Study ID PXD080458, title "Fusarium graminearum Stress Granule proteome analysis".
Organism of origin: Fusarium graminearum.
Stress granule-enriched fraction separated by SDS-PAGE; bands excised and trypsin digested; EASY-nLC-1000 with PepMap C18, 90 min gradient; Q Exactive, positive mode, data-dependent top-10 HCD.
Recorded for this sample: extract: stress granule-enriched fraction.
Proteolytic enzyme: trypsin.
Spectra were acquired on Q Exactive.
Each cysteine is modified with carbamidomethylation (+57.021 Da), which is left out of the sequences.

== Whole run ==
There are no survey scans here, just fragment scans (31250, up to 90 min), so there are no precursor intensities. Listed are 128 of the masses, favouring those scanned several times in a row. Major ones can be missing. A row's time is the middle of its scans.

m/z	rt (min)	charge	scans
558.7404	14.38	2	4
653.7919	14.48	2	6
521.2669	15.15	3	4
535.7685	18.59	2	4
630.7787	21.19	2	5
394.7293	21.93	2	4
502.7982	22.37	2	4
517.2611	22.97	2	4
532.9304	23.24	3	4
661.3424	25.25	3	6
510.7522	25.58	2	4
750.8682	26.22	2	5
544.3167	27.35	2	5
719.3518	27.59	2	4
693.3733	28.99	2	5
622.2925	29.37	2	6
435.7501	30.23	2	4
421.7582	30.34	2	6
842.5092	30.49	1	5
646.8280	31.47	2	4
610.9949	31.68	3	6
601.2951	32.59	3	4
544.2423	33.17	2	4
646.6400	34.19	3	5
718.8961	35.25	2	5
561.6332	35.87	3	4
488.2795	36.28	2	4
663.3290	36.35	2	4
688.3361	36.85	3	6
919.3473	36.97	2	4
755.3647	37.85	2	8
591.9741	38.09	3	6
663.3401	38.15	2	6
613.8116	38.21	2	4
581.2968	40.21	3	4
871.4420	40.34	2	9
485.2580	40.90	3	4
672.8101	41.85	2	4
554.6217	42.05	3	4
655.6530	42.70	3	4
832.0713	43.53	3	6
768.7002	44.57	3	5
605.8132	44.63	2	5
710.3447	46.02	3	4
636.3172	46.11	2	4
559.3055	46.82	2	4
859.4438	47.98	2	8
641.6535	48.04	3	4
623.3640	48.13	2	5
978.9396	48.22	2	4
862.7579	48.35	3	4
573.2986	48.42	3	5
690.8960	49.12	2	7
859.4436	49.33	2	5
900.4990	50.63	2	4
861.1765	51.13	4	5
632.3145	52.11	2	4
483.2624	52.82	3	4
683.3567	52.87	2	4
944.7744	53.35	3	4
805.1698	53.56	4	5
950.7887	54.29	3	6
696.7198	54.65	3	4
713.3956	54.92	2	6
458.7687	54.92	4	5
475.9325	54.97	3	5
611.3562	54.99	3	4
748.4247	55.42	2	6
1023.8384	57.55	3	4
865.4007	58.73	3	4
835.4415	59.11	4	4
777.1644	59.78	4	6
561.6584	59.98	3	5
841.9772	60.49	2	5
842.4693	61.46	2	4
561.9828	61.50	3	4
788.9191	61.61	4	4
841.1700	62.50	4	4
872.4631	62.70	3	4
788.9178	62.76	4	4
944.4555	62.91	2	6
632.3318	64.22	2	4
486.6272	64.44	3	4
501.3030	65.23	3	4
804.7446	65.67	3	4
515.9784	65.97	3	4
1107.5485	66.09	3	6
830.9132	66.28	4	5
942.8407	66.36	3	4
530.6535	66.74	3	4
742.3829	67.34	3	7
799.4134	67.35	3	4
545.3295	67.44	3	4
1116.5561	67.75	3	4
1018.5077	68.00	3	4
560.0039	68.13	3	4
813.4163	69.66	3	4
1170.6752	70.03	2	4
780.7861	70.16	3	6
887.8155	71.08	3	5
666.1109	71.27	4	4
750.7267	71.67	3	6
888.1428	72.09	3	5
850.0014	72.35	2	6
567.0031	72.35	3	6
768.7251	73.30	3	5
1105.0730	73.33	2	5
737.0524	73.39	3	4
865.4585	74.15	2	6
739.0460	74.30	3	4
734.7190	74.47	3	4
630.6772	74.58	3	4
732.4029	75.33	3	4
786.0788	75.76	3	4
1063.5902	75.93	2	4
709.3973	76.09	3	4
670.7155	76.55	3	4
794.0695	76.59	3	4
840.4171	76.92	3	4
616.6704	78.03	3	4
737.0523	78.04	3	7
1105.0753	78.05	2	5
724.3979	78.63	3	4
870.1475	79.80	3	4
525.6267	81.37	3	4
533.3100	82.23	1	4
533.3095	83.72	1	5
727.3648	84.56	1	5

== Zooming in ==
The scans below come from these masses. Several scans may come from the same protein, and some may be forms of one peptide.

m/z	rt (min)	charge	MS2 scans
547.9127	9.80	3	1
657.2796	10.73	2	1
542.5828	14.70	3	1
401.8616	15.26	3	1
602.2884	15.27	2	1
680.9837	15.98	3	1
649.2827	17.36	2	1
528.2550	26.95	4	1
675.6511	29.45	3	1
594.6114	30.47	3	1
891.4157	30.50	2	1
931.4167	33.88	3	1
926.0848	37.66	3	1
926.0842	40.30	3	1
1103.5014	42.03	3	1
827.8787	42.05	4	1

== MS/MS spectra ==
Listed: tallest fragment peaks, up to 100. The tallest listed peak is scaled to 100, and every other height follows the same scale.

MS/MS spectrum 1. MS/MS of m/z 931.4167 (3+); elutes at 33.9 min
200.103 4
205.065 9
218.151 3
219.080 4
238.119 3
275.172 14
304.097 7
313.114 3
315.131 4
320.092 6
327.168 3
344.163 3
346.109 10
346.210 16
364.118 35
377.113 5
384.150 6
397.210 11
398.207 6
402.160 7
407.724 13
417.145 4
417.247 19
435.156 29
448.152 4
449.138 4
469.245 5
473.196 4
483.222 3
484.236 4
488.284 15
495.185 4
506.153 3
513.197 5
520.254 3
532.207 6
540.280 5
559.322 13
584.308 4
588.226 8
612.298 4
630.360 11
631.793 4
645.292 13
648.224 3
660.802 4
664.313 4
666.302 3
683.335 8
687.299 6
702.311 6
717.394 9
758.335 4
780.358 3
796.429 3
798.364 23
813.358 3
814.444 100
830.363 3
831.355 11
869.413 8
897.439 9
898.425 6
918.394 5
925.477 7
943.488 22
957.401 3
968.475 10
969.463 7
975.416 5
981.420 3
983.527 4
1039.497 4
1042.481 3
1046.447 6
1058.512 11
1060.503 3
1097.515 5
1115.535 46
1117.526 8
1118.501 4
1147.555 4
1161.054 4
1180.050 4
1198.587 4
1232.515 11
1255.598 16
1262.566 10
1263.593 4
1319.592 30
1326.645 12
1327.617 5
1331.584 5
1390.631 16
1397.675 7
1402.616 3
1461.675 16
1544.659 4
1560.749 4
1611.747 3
Candidates: {"DTM[Oxidation]APIGESGAADVAAGM[Oxidation]GDEPSAAAAAGAK": "99%"}
Fragment annotation:
218.15 y2
275.17 y3
346.21 y4
417.25 y5
488.28 y6
559.32 y7
630.36 y8
717.39 y9
814.44 y10
407.72 y10++
943.49 y11
1058.51 y12
1115.54 y13
1262.57 y14
631.79 y14++
1319.59 y15
1390.63 y16
1461.68 y17
1560.75 y18
364.12 b3
435.16 b4
532.21 b5
645.29 b6
702.31 b7
831.36 b8
918.39 b9
975.42 b10
1046.45 b11
1232.52 b13
1331.58 b14
1402.62 b15
796.43 y10-H2O
925.48 y11-H2O
1097.52 y13-H2O
1255.60 y15-CH4SO
687.30 y16-NH3++
1397.68 y17-CH4SO
346.11 b3-H2O
417.15 b4-H2O
813.36 b8-H2O
957.40 b10-H2O
200.10 GAA internal
205.07 GM[Oxidation] internal
219.08 M[Oxidation]A internal
315.13 GAAD internal
320.09 M[Oxidation]GD internal
327.17 PSAA internal
377.11 GM[Oxidation]GD internal
397.21 PIGE internal
398.21 PSAAA internal
449.14 M[Oxidation]GDE internal
469.25 PSAAAA internal

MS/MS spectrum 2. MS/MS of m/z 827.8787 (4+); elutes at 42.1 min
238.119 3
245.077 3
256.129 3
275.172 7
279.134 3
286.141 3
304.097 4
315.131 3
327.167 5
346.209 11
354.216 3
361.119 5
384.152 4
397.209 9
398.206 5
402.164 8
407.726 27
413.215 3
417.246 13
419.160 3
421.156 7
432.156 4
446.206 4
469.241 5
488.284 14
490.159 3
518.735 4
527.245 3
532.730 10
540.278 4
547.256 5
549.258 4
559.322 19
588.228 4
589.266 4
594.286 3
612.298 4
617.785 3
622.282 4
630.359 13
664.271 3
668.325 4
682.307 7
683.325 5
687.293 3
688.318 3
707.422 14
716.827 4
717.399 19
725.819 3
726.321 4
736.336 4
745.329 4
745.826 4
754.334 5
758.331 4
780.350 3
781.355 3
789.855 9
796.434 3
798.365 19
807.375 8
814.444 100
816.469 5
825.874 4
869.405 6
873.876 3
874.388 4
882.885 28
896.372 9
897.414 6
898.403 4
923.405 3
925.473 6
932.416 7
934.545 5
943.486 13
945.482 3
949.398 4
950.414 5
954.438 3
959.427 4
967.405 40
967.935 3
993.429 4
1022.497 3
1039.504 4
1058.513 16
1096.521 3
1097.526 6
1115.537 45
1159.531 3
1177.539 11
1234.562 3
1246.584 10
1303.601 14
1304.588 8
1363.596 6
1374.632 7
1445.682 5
Against scan 1, this peptide measures about 516.26 Da heavier. Recurring here: that scan's y7, y8, y9, y10, y10++, y11, y12 and y13.
Candidates: {"CPYKDTMAPIGESGAADVAAGMGDEPSAAAAAGAK": "99%"}
Fragment annotation:
275.17 y3
346.21 y4
417.25 y5
488.28 y6
559.32 y7
630.36 y8
717.40 y9
814.44 y10
407.73 y10++
943.49 y11
1058.51 y12
1115.54 y13
1246.58 y14
1303.60 y15
1374.63 y16
1445.68 y17
421.16 b3
549.26 b4
664.27 b5
896.37 b7
967.41 b8
532.73 b9++
1177.54 b10
1234.56 b11
617.79 b11++
1363.60 b12
682.31 b12++
725.82 b13++
754.33 b14++
789.86 b15++
882.89 b17++
932.42 b18++
967.94 b19++
796.43 y10-H2O
925.47 y11-H2O
1097.53 y13-H2O
949.40 b8-H2O
1159.53 b10-H2O
716.83 b13-H2O++
745.33 b14-H2O++
745.83 b14-NH3++
873.88 b17-H2O++
923.41 b18-H2O++
959.43 b19-NH3++
238.12 PSA-H2O internal
245.08 DE internal
256.13 PSA internal
286.14 ADV internal
304.10 MGD internal
315.13 GAAD internal
327.17 PSAA internal
361.12 GMGD internal
397.21 PIGE internal
398.21 PSAAA internal
419.16 DTMA internal
469.24 PSAAAA internal
736.34 PYKDTM internal
726.32 b13++ iso1

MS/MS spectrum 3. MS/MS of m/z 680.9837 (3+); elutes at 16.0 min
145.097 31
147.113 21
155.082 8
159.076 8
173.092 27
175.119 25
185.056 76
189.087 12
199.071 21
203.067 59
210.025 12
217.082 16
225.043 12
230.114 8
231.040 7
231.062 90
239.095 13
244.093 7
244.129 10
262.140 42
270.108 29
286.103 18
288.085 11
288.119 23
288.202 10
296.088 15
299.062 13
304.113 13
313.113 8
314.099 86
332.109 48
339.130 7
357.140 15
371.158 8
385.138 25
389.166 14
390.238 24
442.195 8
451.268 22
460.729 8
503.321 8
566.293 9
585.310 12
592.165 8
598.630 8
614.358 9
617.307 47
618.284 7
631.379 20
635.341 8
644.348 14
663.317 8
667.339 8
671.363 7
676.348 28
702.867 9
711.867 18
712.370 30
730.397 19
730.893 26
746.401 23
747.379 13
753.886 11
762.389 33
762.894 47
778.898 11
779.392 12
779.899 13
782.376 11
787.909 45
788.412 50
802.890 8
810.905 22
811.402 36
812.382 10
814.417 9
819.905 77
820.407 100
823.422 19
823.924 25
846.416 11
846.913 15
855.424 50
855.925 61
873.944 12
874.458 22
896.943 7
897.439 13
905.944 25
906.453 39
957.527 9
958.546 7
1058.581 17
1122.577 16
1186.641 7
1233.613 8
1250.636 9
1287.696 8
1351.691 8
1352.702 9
Candidates: {"DDTADTATQTM[Oxidation]KDQLKDK": "99%"}
Fragment annotation:
147.11 y1
262.14 y2
390.24 y3
503.32 y4
631.38 y5
746.40 y6
1122.58 y9
1250.64 y10
1351.69 y11
676.35 y11++
711.87 y12++
762.39 y13++
819.91 y14++
855.42 y15++
905.94 y16++
231.06 b2
332.11 b3
244.13 y2-H2O
614.36 y5-NH3
1058.58 y9-CH4SO
1186.64 y10-CH4SO
1233.61 y10-NH3
617.31 y10-NH3++
1287.70 y11-CH4SO
644.35 y11-CH4SO++
667.34 y11-H2O++
702.87 y12-H2O++
730.40 y13-CH4SO++
787.91 y14-CH4SO++
810.91 y14-H2O++
823.42 y15-CH4SO++
846.42 y15-H2O++
846.91 y15-NH3++
873.94 y16-CH4SO++
896.94 y16-H2O++
897.44 y16-NH3++
314.10 b3-H2O
385.14 b4-H2O
203.07 a2
304.11 a3
145.10 TA-CO internal
155.08 TA-H2O internal
173.09 TA internal
189.09 DT-CO internal
199.07 DT-H2O internal
217.08 DT internal
230.11 TQ internal
244.09 DQ internal
270.11 DTA-H2O internal
288.12 DTA internal
389.17 TADT internal
712.37 y12++ iso1
730.89 y13-CH4SO++ iso1
762.89 y13++ iso1
788.41 y14-CH4SO++ iso1
811.40 y14-H2O++ iso1
820.41 y14++ iso1
823.92 y15-CH4SO++ iso1
855.93 y15++ iso1
906.45 y16++ iso1
1352.70 y11 iso1

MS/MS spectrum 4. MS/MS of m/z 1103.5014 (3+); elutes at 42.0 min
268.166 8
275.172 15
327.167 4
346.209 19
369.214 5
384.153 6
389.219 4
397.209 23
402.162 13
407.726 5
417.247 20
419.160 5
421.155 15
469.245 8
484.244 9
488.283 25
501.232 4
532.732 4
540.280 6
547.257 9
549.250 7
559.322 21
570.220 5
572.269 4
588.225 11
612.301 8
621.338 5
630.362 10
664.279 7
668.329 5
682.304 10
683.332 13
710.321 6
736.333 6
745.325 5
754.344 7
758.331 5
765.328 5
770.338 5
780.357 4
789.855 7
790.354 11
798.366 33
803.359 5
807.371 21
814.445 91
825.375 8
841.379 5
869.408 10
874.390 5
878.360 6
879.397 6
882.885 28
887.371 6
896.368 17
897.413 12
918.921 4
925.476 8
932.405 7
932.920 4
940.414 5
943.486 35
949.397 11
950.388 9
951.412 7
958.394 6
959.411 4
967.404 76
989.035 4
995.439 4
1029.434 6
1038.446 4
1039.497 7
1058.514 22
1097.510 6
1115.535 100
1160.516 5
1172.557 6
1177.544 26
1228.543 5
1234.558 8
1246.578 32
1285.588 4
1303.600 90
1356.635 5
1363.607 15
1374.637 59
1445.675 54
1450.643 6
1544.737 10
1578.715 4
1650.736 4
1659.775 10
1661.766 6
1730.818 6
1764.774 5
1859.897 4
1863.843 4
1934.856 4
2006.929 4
The same neutral mass as scan 2, at another charge and at about the same time. Recurring here: scan 2's y10++, y11, y12, y13, y14, y15, y16 and y17.
Candidates: {"CPYKDTMAPIGESGAADVAAGMGDEPSAAAAAGAK": "99%"}
Fragment annotation:
275.17 y3
346.21 y4
417.25 y5
488.28 y6
559.32 y7
630.36 y8
814.45 y10
407.73 y10++
943.49 y11
1058.51 y12
1115.54 y13
1246.58 y14
1303.60 y15
1374.64 y16
1445.68 y17
1544.74 y18
1659.78 y19
1730.82 y20
421.16 b3
549.25 b4
664.28 b5
765.33 b6
896.37 b7
967.40 b8
532.73 b9++
1177.54 b10
1234.56 b11
1363.61 b12
682.30 b12++
1450.64 b13
1578.72 b15
789.86 b15++
825.38 b16++
1764.77 b17
882.89 b17++
1863.84 b18
1934.86 b19
925.48 y11-H2O
1285.59 y15-H2O
1356.64 y16-H2O
878.36 b7-H2O
949.40 b8-H2O
950.39 b8-NH3
1160.52 b10-NH3
745.33 b14-H2O++
1097.51 p-H2O+++
268.17 PIG internal
327.17 PSAA internal
389.22 PYK internal
397.21 PIGE internal
419.16 DTMA internal
469.25 PSAAAA internal
484.24 PIGES internal
736.33 PYKDTM internal
790.35 b15++ iso1

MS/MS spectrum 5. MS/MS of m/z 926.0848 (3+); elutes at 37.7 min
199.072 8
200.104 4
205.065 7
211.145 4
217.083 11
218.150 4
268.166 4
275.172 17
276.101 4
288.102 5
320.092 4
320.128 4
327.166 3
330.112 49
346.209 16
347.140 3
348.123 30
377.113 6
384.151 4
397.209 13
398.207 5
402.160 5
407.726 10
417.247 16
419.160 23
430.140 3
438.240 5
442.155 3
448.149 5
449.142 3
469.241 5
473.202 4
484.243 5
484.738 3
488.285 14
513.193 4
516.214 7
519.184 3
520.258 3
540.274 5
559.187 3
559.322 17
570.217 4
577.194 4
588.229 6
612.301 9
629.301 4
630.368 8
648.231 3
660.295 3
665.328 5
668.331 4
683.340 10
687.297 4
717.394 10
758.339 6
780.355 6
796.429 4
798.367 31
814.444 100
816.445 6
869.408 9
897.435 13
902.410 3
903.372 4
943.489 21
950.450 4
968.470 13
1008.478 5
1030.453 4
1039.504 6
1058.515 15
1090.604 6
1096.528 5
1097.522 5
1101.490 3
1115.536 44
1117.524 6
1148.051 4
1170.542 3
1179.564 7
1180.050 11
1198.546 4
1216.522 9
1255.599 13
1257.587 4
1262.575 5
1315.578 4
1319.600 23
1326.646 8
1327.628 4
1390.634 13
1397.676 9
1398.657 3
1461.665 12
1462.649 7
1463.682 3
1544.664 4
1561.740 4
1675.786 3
Relative to scan 1, this peptide measures about 16.00 Da lighter. Recurring here: that scan's y10++, y11, y12, y13, y14, y15, y16 and y17. Shifted by that mass: that scan's b3 to 348.12, b4 to 419.16, b5 to 516.21, b6 to 629.30, b11 to 1030.45.
Candidates: {"DTMAPIGESGAADVAAGM[Oxidation]GDEPSAAAAAGAK": "99%"}
Fragment annotation:
218.15 y2
275.17 y3
346.21 y4
417.25 y5
488.29 y6
559.32 y7
630.37 y8
717.39 y9
814.44 y10
407.73 y10++
943.49 y11
1058.52 y12
1115.54 y13
1262.58 y14
1319.60 y15
660.30 y15++
1390.63 y16
1461.67 y17
1179.56 y27++
217.08 b2
348.12 b3
419.16 b4
516.21 b5
629.30 b6
1030.45 b11
1101.49 b12
1216.52 b13
1315.58 b14
796.43 y10-H2O
1097.52 y13-H2O
1255.60 y15-CH4SO
1397.68 y17-CH4SO
1170.54 y27-H2O++
199.07 b2-H2O
330.11 b3-H2O
320.13 a3
200.10 GAA internal
205.07 GM[Oxidation] internal
211.15 PI internal
268.17 PIG internal
276.10 AGM[Oxidation] internal
320.09 M[Oxidation]GD internal
327.17 PSAA internal
347.14 AAGM[Oxidation] internal
377.11 GM[Oxidation]GD internal
397.21 PIGE internal
398.21 PSAAA internal
469.24 PSAAAA internal
484.24 PIGES internal

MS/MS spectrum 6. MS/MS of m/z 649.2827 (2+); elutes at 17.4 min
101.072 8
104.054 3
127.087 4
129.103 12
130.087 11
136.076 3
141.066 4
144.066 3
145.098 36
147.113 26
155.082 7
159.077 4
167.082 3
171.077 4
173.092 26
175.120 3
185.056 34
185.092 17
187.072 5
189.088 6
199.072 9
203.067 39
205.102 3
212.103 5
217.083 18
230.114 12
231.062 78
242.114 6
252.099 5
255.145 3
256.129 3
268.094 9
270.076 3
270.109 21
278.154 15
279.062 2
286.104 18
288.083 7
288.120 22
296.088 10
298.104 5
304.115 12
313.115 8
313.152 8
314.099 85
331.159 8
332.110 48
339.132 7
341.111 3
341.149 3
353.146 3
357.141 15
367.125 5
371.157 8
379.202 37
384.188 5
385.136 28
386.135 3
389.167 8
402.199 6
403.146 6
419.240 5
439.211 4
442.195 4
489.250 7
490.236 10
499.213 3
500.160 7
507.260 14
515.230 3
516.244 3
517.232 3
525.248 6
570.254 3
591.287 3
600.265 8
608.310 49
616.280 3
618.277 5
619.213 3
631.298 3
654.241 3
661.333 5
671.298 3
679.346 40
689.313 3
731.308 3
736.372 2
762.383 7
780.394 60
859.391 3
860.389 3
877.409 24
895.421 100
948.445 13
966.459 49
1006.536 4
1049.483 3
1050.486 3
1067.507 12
Relative to scan 3, this peptide measures about 743.38 Da lighter. Shared peaks include scan 3's b2, b3 and y1. Moved by the same mass: scan 3's y9 to 379.20 (y3 here), y10 to 507.26 (y4 here), y11 to 608.31 (y5 here).
Candidates: {"DDTADTATQTMK": "99%"}
Fragment annotation:
147.11 y1
278.15 y2
379.20 y3
507.26 y4
608.31 y5
679.35 y6
780.39 y7
895.42 y8
966.46 y9
1067.51 y10
231.06 b2
332.11 b3
403.15 b4
129.10 y1-H2O
130.09 y1-NH3
489.25 y4-H2O
490.24 y4-NH3
591.29 y5-NH3
661.33 y6-H2O
762.38 y7-H2O
877.41 y8-H2O
439.21 y8-H2O++
948.45 y9-H2O
1050.49 y10-NH3
525.25 y10-H2O++
314.10 b3-H2O
385.14 b4-H2O
500.16 b5-H2O
203.07 a2
304.12 a3
145.10 TA-CO internal
155.08 TA-H2O internal
159.08 AD-CO internal
173.09 TA internal
187.07 AD internal
189.09 DT-CO internal
199.07 DT-H2O internal
212.10 TQ-H2O internal
217.08 DT internal
230.11 TQ internal
270.11 DTA-H2O internal
288.12 DTA internal
389.17 TADT internal
402.20 TATQ internal
101.07 imm(Q)
104.05 imm(M)

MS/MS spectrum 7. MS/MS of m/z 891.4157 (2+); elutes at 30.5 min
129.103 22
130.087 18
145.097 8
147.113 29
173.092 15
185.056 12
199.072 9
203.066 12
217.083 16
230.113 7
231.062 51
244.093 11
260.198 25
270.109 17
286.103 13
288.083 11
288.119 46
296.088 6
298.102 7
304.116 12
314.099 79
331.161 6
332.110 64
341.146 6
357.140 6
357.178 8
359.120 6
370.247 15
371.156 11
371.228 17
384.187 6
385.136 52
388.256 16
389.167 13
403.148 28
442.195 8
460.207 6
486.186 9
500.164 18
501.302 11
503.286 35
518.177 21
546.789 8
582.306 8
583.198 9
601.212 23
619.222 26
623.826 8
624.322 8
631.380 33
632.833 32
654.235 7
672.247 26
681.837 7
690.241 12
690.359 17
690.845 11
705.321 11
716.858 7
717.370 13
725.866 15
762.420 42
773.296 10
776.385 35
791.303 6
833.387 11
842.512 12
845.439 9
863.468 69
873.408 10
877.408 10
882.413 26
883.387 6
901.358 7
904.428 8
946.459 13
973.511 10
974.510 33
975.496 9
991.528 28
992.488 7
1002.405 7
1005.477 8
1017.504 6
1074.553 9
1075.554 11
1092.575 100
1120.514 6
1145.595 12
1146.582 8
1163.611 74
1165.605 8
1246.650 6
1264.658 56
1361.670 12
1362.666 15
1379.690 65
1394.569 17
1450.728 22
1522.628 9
Against scan 6, this peptide measures about 484.27 Da heavier. Recurring here: scan 6's b2, b3, b4 and y1. Moved by the same mass: scan 6's y2 to 762.42 (y6 here), y3 to 863.47 (y7 here), y4 to 991.53 (y8 here), y5 to 1092.58 (y9 here), y6 to 1163.61 (y10 here).
Candidates: {"DDTADTATQTMKDQLK": "99%"}
Fragment annotation:
147.11 y1
260.20 y2
388.26 y3
503.29 y4
631.38 y5
762.42 y6
863.47 y7
991.53 y8
1092.58 y9
546.79 y9++
1163.61 y10
582.31 y10++
1264.66 y11
632.83 y11++
1379.69 y12
1450.73 y13
725.87 y13++
776.39 y14++
231.06 b2
332.11 b3
403.15 b4
518.18 b5
619.22 b6
791.30 b8
1394.57 b13
1522.63 b14
129.10 y1-H2O
130.09 y1-NH3
370.25 y3-H2O
371.23 y3-NH3
973.51 y8-H2O
1074.55 y9-H2O
1075.55 y9-NH3
1145.60 y10-H2O
1146.58 y10-NH3
1246.65 y11-H2O
623.83 y11-H2O++
624.32 y11-NH3++
1361.67 y12-H2O
1362.67 y12-NH3
681.84 y12-NH3++
716.86 y13-H2O++
314.10 b3-H2O
385.14 b4-H2O
500.16 b5-H2O
601.21 b6-H2O
672.25 b7-H2O
773.30 b8-H2O
901.36 b9-H2O
1002.41 b10-H2O
203.07 a2
304.12 a3
882.41 p-H2O++
145.10 TA-CO internal
173.09 TA internal
199.07 DT-H2O internal
217.08 DT internal
230.11 TQ internal
244.09 DQ internal
270.11 DTA-H2O internal
288.12 DTA internal
331.16 TQT internal
357.18 DQL internal
389.17 TADT internal

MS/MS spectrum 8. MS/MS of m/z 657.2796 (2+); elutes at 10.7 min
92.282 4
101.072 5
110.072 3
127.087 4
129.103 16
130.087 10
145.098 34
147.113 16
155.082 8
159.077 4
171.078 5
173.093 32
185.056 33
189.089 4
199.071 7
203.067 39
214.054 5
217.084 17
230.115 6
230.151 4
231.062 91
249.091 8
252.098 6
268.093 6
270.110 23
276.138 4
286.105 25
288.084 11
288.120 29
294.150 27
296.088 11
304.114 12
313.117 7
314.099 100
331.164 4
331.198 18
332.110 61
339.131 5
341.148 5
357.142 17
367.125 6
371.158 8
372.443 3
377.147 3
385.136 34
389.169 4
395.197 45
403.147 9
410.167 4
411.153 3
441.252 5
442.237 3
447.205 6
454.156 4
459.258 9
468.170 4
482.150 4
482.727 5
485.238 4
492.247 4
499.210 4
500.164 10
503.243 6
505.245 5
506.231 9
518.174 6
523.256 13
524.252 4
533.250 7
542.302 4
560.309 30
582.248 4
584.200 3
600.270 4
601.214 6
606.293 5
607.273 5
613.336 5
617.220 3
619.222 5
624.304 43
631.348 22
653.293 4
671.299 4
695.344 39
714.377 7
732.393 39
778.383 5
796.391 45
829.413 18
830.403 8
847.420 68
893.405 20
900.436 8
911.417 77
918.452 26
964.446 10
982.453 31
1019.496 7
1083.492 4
Relative to scan 6, this peptide measures about 15.99 Da heavier. Recurring here: scan 6's b2, b3, b4 and y1. Moved by the same mass: scan 6's y2 to 294.15, y3 to 395.20, y4 to 523.26, y5 to 624.30, y6 to 695.34.
Candidates: {"DDTADTATQTM[Oxidation]K": "99%"}
Fragment annotation:
147.11 y1
294.15 y2
395.20 y3
523.26 y4
624.30 y5
695.34 y6
796.39 y7
911.42 y8
982.45 y9
1083.49 y10
231.06 b2
332.11 b3
403.15 b4
518.17 b5
619.22 b6
129.10 y1-H2O
130.09 y1-NH3
230.15 y2-CH4SO
276.14 y2-H2O
331.20 y3-CH4SO
459.26 y4-CH4SO
505.25 y4-H2O
506.23 y4-NH3
560.31 y5-CH4SO
606.29 y5-H2O
607.27 y5-NH3
732.39 y7-CH4SO
778.38 y7-H2O
847.42 y8-CH4SO
893.41 y8-H2O
447.21 y8-H2O++
918.45 y9-CH4SO
964.45 y9-H2O
482.73 y9-H2O++
1019.50 y10-CH4SO
533.25 y10-H2O++
314.10 b3-H2O
385.14 b4-H2O
500.16 b5-H2O
601.21 b6-H2O
203.07 a2
304.11 a3
145.10 TA-CO internal
155.08 TA-H2O internal
173.09 TA internal
189.09 DT-CO internal
199.07 DT-H2O internal
217.08 DT internal
230.12 TQ internal
249.09 TM[Oxidation] internal
270.11 DTA-H2O internal
288.12 DTA internal
331.16 TQT internal
389.17 TADT internal
101.07 imm(Q)

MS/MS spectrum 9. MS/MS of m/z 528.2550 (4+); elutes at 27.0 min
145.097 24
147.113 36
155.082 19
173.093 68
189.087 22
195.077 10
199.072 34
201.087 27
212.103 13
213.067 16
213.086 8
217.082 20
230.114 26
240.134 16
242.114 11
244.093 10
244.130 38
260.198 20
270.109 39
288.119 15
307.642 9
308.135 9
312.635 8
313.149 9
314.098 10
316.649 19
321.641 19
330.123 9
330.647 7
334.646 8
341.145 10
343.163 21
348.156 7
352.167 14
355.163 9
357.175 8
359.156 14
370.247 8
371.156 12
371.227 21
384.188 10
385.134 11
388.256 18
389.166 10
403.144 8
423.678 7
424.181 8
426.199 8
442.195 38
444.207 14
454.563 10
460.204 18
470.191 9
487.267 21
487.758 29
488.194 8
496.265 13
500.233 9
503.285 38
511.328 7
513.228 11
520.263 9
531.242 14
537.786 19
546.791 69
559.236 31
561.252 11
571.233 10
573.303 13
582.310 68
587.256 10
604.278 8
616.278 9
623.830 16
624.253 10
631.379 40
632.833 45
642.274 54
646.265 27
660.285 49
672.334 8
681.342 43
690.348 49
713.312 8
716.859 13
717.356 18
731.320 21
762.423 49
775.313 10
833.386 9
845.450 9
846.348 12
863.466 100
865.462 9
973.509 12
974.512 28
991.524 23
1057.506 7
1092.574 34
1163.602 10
Relative to scan 7, the neutral mass is about 328.17 Da heavier. The peaks in common include scan 7's y6, y7, y8, y9, y9++, y10, y10++ and y11++. Moved by the same mass: scan 7's b2 to 559.24 (b5 here), b3 to 660.29 (b6 here), b4 to 731.32 (b7 here), b5 to 846.35 (b8 here).
Candidates: {"AEKDDTADTATQTMKDQLK": "99%"}
Fragment annotation:
147.11 y1
260.20 y2
388.26 y3
503.29 y4
631.38 y5
762.42 y6
863.47 y7
991.52 y8
496.27 y8++
1092.57 y9
546.79 y9++
1163.60 y10
582.31 y10++
632.83 y11++
690.35 y12++
201.09 b2
444.21 b4
559.24 b5
660.29 b6
330.65 b6++
731.32 b7
846.35 b8
423.68 b8++
370.25 y3-H2O
371.23 y3-NH3
845.45 y7-H2O
973.51 y8-H2O
487.27 y8-H2O++
487.76 y8-NH3++
537.79 y9-H2O++
573.30 y10-H2O++
623.83 y11-H2O++
681.34 y12-H2O++
716.86 y13-H2O++
717.36 y13-NH3++
426.20 b4-H2O
642.27 b6-H2O
321.64 b6-H2O++
713.31 b7-H2O
173.09 a2
531.24 a5
189.09 DT-CO internal
199.07 DT-H2O internal
212.10 TQ-H2O internal
217.08 DT internal
230.11 TQ internal
244.09 DQ internal
244.13 KD internal
270.11 DTA-H2O internal
288.12 DTA internal
357.18 DQL internal
359.16 KDD internal
389.17 TADT internal
403.14 DDTA internal
460.20 KDDT internal

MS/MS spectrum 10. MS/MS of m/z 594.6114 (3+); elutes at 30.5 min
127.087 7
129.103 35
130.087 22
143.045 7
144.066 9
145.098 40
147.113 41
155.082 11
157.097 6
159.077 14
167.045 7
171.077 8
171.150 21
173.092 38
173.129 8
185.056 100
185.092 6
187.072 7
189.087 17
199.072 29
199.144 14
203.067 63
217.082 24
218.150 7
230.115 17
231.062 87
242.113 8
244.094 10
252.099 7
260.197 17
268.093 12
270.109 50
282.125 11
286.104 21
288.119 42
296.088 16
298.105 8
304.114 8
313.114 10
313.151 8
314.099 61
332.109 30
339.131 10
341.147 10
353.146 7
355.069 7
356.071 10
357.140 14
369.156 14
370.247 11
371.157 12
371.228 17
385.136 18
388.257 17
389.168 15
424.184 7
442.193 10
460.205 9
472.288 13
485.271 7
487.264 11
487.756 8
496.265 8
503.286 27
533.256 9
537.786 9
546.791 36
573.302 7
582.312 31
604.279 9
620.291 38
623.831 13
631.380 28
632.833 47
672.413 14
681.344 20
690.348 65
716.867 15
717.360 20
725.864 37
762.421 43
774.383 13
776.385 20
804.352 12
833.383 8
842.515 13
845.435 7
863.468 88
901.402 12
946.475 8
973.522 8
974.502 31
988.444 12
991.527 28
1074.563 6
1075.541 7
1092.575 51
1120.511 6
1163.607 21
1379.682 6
Same neutral mass as scan 7, at another charge and at about the same time. Shared peaks include scan 7's y9, y9++, y10, y10++, y11++, y12, y13++ and y14++.
Candidates: {"DDTADTATQTMKDQLK": "99%"}
Fragment annotation:
147.11 y1
260.20 y2
388.26 y3
503.29 y4
631.38 y5
762.42 y6
863.47 y7
991.53 y8
496.27 y8++
1092.58 y9
546.79 y9++
1163.61 y10
582.31 y10++
632.83 y11++
1379.68 y12
690.35 y12++
725.86 y13++
776.39 y14++
231.06 b2
332.11 b3
129.10 y1-H2O
130.09 y1-NH3
370.25 y3-H2O
371.23 y3-NH3
485.27 y4-H2O
973.52 y8-H2O
974.50 y8-NH3
487.26 y8-H2O++
487.76 y8-NH3++
1074.56 y9-H2O
1075.54 y9-NH3
537.79 y9-H2O++
573.30 y10-H2O++
623.83 y11-H2O++
681.34 y12-H2O++
716.87 y13-H2O++
314.10 b3-H2O
385.14 b4-H2O
203.07 a2
304.11 a3
145.10 TA-CO internal
155.08 TA-H2O internal
159.08 AD-CO internal
173.09 TA internal
187.07 AD internal
189.09 DT-CO internal
199.07 DT-H2O internal
217.08 DT internal
230.12 TQ internal
244.09 DQ internal
270.11 DTA-H2O internal
288.12 DTA internal
389.17 TADT internal

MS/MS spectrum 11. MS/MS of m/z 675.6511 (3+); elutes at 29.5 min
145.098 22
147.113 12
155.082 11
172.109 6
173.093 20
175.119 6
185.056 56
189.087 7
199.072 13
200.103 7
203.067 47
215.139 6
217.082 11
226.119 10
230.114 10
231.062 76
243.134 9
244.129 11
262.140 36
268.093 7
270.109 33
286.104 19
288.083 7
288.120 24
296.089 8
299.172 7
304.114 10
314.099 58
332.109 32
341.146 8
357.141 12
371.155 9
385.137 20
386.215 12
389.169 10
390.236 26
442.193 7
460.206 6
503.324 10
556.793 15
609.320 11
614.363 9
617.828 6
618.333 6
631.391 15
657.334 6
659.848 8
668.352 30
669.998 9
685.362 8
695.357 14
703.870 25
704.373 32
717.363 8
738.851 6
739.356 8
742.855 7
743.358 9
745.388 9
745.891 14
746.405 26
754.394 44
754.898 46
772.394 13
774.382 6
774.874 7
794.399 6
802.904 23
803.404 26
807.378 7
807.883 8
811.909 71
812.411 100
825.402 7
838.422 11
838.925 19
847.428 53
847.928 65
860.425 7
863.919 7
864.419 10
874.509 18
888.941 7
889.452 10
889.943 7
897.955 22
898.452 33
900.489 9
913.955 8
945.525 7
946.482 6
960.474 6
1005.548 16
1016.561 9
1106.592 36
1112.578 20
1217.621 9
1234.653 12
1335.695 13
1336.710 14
Compared with scan 3, this peptide measures about 16.00 Da lighter. The peaks in common include scan 3's b2, b3, y1, y2, y3, y4 and y6. Shifted by that mass, divided by the ion's charge: scan 3's y9 to 1106.59, y10 to 1234.65, y11 to 1335.70, y11++ to 668.35, y12++ to 703.87.
Candidates: {"DDTADTATQTMKDQLKDK": "99%"}
Fragment annotation:
147.11 y1
262.14 y2
390.24 y3
503.32 y4
746.41 y6
874.51 y7
1005.55 y8
1106.59 y9
1234.65 y10
617.83 y10++
1335.70 y11
668.35 y11++
703.87 y12++
754.39 y13++
811.91 y14++
847.43 y15++
897.96 y16++
231.06 b2
332.11 b3
244.13 y2-H2O
1217.62 y10-NH3
609.32 y10-NH3++
695.36 y12-NH3++
745.39 y13-H2O++
802.90 y14-H2O++
838.42 y15-H2O++
888.94 y16-H2O++
314.10 b3-H2O
385.14 b4-H2O
203.07 a2
304.11 a3
145.10 TA-CO internal
155.08 TA-H2O internal
173.09 TA internal
189.09 DT-CO internal
199.07 DT-H2O internal
217.08 DT internal
230.11 TQ internal
270.11 DTA-H2O internal
288.12 DTA internal
389.17 TADT internal
618.33 y10++ iso1
704.37 y12++ iso1
745.89 y13-H2O++ iso1
754.90 y13++ iso1
803.40 y14-H2O++ iso1
812.41 y14++ iso1
838.93 y15-H2O++ iso1
847.93 y15++ iso1
898.45 y16++ iso1
1336.71 y11 iso1

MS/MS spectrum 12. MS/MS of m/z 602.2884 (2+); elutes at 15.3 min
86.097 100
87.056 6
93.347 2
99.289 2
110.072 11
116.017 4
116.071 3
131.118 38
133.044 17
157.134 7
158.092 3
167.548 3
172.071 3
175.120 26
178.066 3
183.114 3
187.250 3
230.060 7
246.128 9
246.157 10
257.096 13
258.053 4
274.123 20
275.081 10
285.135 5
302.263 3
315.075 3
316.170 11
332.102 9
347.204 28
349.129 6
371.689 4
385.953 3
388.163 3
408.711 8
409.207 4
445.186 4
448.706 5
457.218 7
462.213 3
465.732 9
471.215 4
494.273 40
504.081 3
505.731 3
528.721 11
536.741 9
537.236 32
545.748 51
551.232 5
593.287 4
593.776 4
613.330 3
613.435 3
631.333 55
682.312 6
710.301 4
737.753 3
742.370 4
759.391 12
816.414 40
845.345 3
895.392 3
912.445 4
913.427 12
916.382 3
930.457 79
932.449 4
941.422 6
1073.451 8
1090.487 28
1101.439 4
Candidates: {"ICNGQHFTAR": "99%"}
Fragment annotation:
175.12 y1
246.16 y2
347.20 y3
494.27 y4
631.33 y5
316.17 y5++
759.39 y6
816.41 y7
408.71 y7++
930.46 y8
465.73 y8++
1090.49 y9
545.75 y9++
274.12 b2
388.16 b3
445.19 b4
710.30 b6
158.09 y1-NH3
742.37 y6-NH3
371.69 y6-NH3++
912.45 y8-H2O
913.43 y8-NH3
457.22 y8-NH3++
1073.45 y9-NH3
536.74 y9-H2O++
537.24 y9-NH3++
246.13 a2
682.31 a6
593.29 p-H2O++
593.78 p-NH3++
172.07 NG internal
275.08 CN internal
285.14 HF internal
332.10 CNG internal
86.10 imm(L/I)
87.06 imm(N)
110.07 imm(H)
133.04 imm(C(cam))

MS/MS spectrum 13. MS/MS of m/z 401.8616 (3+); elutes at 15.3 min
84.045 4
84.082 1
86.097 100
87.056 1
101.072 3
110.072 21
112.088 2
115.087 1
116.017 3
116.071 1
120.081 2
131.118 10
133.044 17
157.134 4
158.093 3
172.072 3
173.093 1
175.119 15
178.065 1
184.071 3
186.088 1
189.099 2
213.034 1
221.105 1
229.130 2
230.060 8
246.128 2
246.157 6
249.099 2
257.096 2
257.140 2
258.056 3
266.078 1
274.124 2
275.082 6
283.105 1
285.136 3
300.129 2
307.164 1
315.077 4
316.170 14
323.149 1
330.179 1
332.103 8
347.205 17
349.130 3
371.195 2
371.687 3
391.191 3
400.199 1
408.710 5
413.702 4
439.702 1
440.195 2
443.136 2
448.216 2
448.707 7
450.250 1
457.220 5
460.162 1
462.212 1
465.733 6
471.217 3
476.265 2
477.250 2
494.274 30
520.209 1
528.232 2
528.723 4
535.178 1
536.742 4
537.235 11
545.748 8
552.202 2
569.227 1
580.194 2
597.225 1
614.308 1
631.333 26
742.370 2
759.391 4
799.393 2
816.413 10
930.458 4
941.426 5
The same neutral mass as scan 12, at another charge and at about the same time. Shared peaks include that scan's y5, y5++, y6, y7, y7++, y8, y8++ and y9++.
Candidates: {"ICNGQHFTAR": "99%"}
Fragment annotation:
175.12 y1
246.16 y2
347.21 y3
494.27 y4
631.33 y5
316.17 y5++
759.39 y6
816.41 y7
408.71 y7++
930.46 y8
465.73 y8++
545.75 y9++
274.12 b2
158.09 y1-NH3
229.13 y2-NH3
330.18 y3-NH3
476.27 y4-H2O
477.25 y4-NH3
614.31 y5-NH3
307.16 y5-H2O++
742.37 y6-NH3
371.20 y6-H2O++
371.69 y6-NH3++
799.39 y7-NH3
400.20 y7-NH3++
457.22 y8-NH3++
536.74 y9-H2O++
537.24 y9-NH3++
246.13 a2
172.07 NG internal
173.09 TA internal
186.09 GQ internal
257.14 HF-CO internal
275.08 CN internal
285.14 HF internal
300.13 NGQ internal
323.15 GQH internal
332.10 CNG internal
460.16 CNGQ internal
84.05 imm(Q-NH3)
86.10 imm(L/I)
87.06 imm(N)
101.07 imm(Q)
110.07 imm(H)
112.09 imm(R-NH3)
120.08 imm(F)
133.04 imm(C(cam))

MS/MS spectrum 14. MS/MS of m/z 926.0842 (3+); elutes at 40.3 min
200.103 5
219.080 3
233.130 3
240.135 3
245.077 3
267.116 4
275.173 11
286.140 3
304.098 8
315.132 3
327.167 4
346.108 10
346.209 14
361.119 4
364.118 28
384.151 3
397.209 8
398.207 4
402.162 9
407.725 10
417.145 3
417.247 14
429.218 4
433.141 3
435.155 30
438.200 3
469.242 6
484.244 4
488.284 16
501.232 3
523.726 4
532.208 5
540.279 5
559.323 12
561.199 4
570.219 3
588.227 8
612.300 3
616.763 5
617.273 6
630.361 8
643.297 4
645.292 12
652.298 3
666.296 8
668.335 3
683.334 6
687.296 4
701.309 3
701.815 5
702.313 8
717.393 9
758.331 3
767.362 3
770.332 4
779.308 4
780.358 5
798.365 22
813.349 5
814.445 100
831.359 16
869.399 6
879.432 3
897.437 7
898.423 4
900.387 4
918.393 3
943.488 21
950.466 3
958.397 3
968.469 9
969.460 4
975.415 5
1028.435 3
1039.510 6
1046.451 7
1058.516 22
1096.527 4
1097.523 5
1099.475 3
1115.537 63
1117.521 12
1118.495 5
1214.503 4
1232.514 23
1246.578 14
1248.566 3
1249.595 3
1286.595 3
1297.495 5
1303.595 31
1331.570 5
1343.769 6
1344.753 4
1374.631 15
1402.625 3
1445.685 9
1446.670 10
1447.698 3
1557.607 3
Same precursor as scan 5, but 3 min later. A modification may sit on another residue here, which would move the fragments between the two sites. Recurring here: scan 5's y7, y8, y9, y10, y10++, y11, y12 and y13.
Candidates: {"DTM[Oxidation]APIGESGAADVAAGMGDEPSAAAAAGAK": "99%"}
Fragment annotation:
275.17 y3
346.21 y4
417.25 y5
488.28 y6
559.32 y7
630.36 y8
717.39 y9
814.45 y10
407.73 y10++
943.49 y11
1058.52 y12
1115.54 y13
1246.58 y14
1303.60 y15
652.30 y15++
1374.63 y16
1445.69 y17
364.12 b3
435.16 b4
532.21 b5
645.29 b6
702.31 b7
831.36 b8
918.39 b9
975.42 b10
1046.45 b11
1232.51 b13
1331.57 b14
1402.63 b15
1097.52 y13-H2O
643.30 y15-H2O++
346.11 b3-H2O
417.15 b4-H2O
767.36 b8-CH4SO
813.35 b8-H2O
900.39 b9-H2O
1028.44 b11-H2O
1099.48 b12-H2O
1214.50 b13-H2O
200.10 GAA internal
219.08 M[Oxidation]A internal
245.08 DE internal
286.14 ADV internal
304.10 MGD internal
315.13 GAAD internal
327.17 PSAA internal
361.12 GMGD internal
397.21 PIGE internal
398.21 PSAAA internal
429.22 M[Oxidation]API internal
433.14 MGDE internal
469.24 PSAAAA internal
484.24 PIGES internal

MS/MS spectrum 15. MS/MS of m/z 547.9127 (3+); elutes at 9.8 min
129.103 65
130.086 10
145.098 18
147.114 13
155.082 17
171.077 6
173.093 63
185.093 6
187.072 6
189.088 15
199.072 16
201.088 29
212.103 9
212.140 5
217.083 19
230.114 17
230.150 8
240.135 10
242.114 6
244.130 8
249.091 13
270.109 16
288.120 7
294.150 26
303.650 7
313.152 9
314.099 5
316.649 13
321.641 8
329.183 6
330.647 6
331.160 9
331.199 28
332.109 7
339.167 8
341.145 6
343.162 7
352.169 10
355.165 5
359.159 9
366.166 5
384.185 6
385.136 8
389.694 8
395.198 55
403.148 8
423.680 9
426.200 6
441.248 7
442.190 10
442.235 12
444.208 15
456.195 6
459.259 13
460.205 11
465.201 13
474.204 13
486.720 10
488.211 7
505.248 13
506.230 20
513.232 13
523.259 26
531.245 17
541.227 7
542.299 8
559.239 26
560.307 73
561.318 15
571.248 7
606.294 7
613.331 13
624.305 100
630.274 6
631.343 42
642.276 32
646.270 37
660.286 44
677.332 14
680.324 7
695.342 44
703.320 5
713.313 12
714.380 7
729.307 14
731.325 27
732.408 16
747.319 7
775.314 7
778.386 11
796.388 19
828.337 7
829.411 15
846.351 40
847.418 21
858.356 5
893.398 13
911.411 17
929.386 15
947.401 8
Relative to scan 8, this peptide measures about 328.17 Da heavier. The peaks in common include that scan's y1, y2, y3, y4, y5, y6, y7 and y8. Moved by the same mass: that scan's b2 to 559.24 (b5 here), b3 to 660.29 (b6 here), b4 to 731.33 (b7 here), b5 to 846.35 (b8 here), b6 to 947.40 (b9 here).
Candidates: {"AEKDDTADTATQTM[Oxidation]K": "99%"}
Fragment annotation:
147.11 y1
294.15 y2
395.20 y3
523.26 y4
624.31 y5
695.34 y6
796.39 y7
911.41 y8
201.09 b2
329.18 b3
444.21 b4
559.24 b5
660.29 b6
330.65 b6++
731.33 b7
366.17 b7++
846.35 b8
423.68 b8++
947.40 b9
474.20 b9++
129.10 y1-H2O
130.09 y1-NH3
230.15 y2-CH4SO
331.20 y3-CH4SO
459.26 y4-CH4SO
505.25 y4-H2O
506.23 y4-NH3
560.31 y5-CH4SO
606.29 y5-H2O
303.65 y5-H2O++
631.34 y6-CH4SO
677.33 y6-H2O
339.17 y6-H2O++
778.39 y7-H2O
389.69 y7-H2O++
847.42 y8-CH4SO
426.20 b4-H2O
541.23 b5-H2O
642.28 b6-H2O
321.64 b6-H2O++
713.31 b7-H2O
828.34 b8-H2O
929.39 b9-H2O
465.20 b9-H2O++
173.09 a2
531.25 a5
187.07 AD internal
189.09 DT-CO internal
199.07 DT-H2O internal
212.10 TQ-H2O internal
217.08 DT internal
230.11 TQ internal
244.13 KD internal
249.09 TM[Oxidation] internal
270.11 DTA-H2O internal
288.12 DTA internal
313.15 TQT-H2O internal
314.10 DDT-H2O internal
331.16 TQT internal
332.11 DDT internal
359.16 KDD internal
403.15 DDTA internal
460.21 KDDT internal

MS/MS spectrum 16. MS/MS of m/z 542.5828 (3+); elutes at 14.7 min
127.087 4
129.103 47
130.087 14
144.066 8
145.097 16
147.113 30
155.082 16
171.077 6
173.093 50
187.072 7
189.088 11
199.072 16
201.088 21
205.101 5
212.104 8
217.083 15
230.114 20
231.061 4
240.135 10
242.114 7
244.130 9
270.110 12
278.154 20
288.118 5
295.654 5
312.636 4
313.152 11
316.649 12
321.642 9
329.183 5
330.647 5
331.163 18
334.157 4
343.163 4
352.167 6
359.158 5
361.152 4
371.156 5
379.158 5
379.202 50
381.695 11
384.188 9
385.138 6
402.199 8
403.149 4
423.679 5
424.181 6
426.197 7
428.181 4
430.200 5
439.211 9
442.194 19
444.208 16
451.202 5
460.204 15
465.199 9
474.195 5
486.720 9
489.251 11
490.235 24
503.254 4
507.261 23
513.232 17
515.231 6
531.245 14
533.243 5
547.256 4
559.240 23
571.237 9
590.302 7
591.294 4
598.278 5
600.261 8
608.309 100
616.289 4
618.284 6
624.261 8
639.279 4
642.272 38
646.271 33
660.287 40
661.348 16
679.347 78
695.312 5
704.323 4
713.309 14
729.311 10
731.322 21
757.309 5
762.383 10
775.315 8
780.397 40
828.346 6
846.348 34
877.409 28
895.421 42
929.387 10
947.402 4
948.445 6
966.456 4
Compared with scan 15, the neutral mass is about 15.99 Da lighter. Recurring here: that scan's b5, b6, b6++, b7, b8, b8++, b9 and y1. Moved by the same mass: that scan's y2 to 278.15, y3 to 379.20, y4 to 507.26, y5 to 608.31, y6 to 679.35.
Candidates: {"AEKDDTADTATQTMK": "99%"}
Fragment annotation:
147.11 y1
278.15 y2
379.20 y3
507.26 y4
608.31 y5
679.35 y6
780.40 y7
895.42 y8
966.46 y9
201.09 b2
329.18 b3
444.21 b4
559.24 b5
660.29 b6
330.65 b6++
731.32 b7
846.35 b8
423.68 b8++
947.40 b9
129.10 y1-H2O
130.09 y1-NH3
489.25 y4-H2O
490.24 y4-NH3
590.30 y5-H2O
295.65 y5-H2O++
762.38 y7-H2O
381.70 y7-H2O++
877.41 y8-H2O
439.21 y8-H2O++
948.45 y9-H2O
704.32 y13-H2O++
426.20 b4-H2O
642.27 b6-H2O
321.64 b6-H2O++
713.31 b7-H2O
828.35 b8-H2O
929.39 b9-H2O
465.20 b9-H2O++
173.09 a2
531.25 a5
187.07 AD internal
189.09 DT-CO internal
199.07 DT-H2O internal
212.10 TQ-H2O internal
217.08 DT internal
230.11 TQ internal
231.06 DD internal
244.13 KD internal
270.11 DTA-H2O internal
288.12 DTA internal
313.15 TQT-H2O internal
331.16 TQT internal
359.16 KDD internal
402.20 TATQ internal
403.15 DDTA internal
460.20 KDDT internal

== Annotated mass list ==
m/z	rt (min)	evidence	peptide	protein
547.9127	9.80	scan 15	AEKDDTADTATQTM[Oxidation]K	TIF35
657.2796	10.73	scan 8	DDTADTATQTM[Oxidation]K	TIF35
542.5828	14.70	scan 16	AEKDDTADTATQTMK	TIF35
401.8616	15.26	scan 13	ICNGQHFTAR	TIF35
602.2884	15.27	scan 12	ICNGQHFTAR	TIF35
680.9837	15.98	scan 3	DDTADTATQTM[Oxidation]KDQLKDK	TIF35
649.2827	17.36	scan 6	DDTADTATQTMK	TIF35
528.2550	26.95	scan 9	AEKDDTADTATQTMKDQLK	TIF35
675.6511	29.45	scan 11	DDTADTATQTMKDQLKDK	TIF35
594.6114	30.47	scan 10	DDTADTATQTMKDQLK	TIF35
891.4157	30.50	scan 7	DDTADTATQTMKDQLK	TIF35
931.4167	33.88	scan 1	DTM[Oxidation]APIGESGAADVAAGM[Oxidation]GDEPSAAAAAGAK	TIF35
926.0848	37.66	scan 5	DTMAPIGESGAADVAAGM[Oxidation]GDEPSAAAAAGAK	TIF35
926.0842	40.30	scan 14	DTM[Oxidation]APIGESGAADVAAGMGDEPSAAAAAGAK	TIF35
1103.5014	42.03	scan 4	CPYKDTMAPIGESGAADVAAGMGDEPSAAAAAGAK	TIF35
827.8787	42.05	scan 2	CPYKDTMAPIGESGAADVAAGMGDEPSAAAAAGAK	TIF35

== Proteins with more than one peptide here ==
- Scans 1, 2, 3, 4, 5, 6, 7, 8, 9, 10, 11, 12, 13, 14, 15 and 16: 8 peptides of Eukaryotic translation initiation factor 3 subunit G (TIF35, A0A2H3HAH5, Gibberella zeae). These scans cover residues 113-133 and 139-183 of its 293 residues.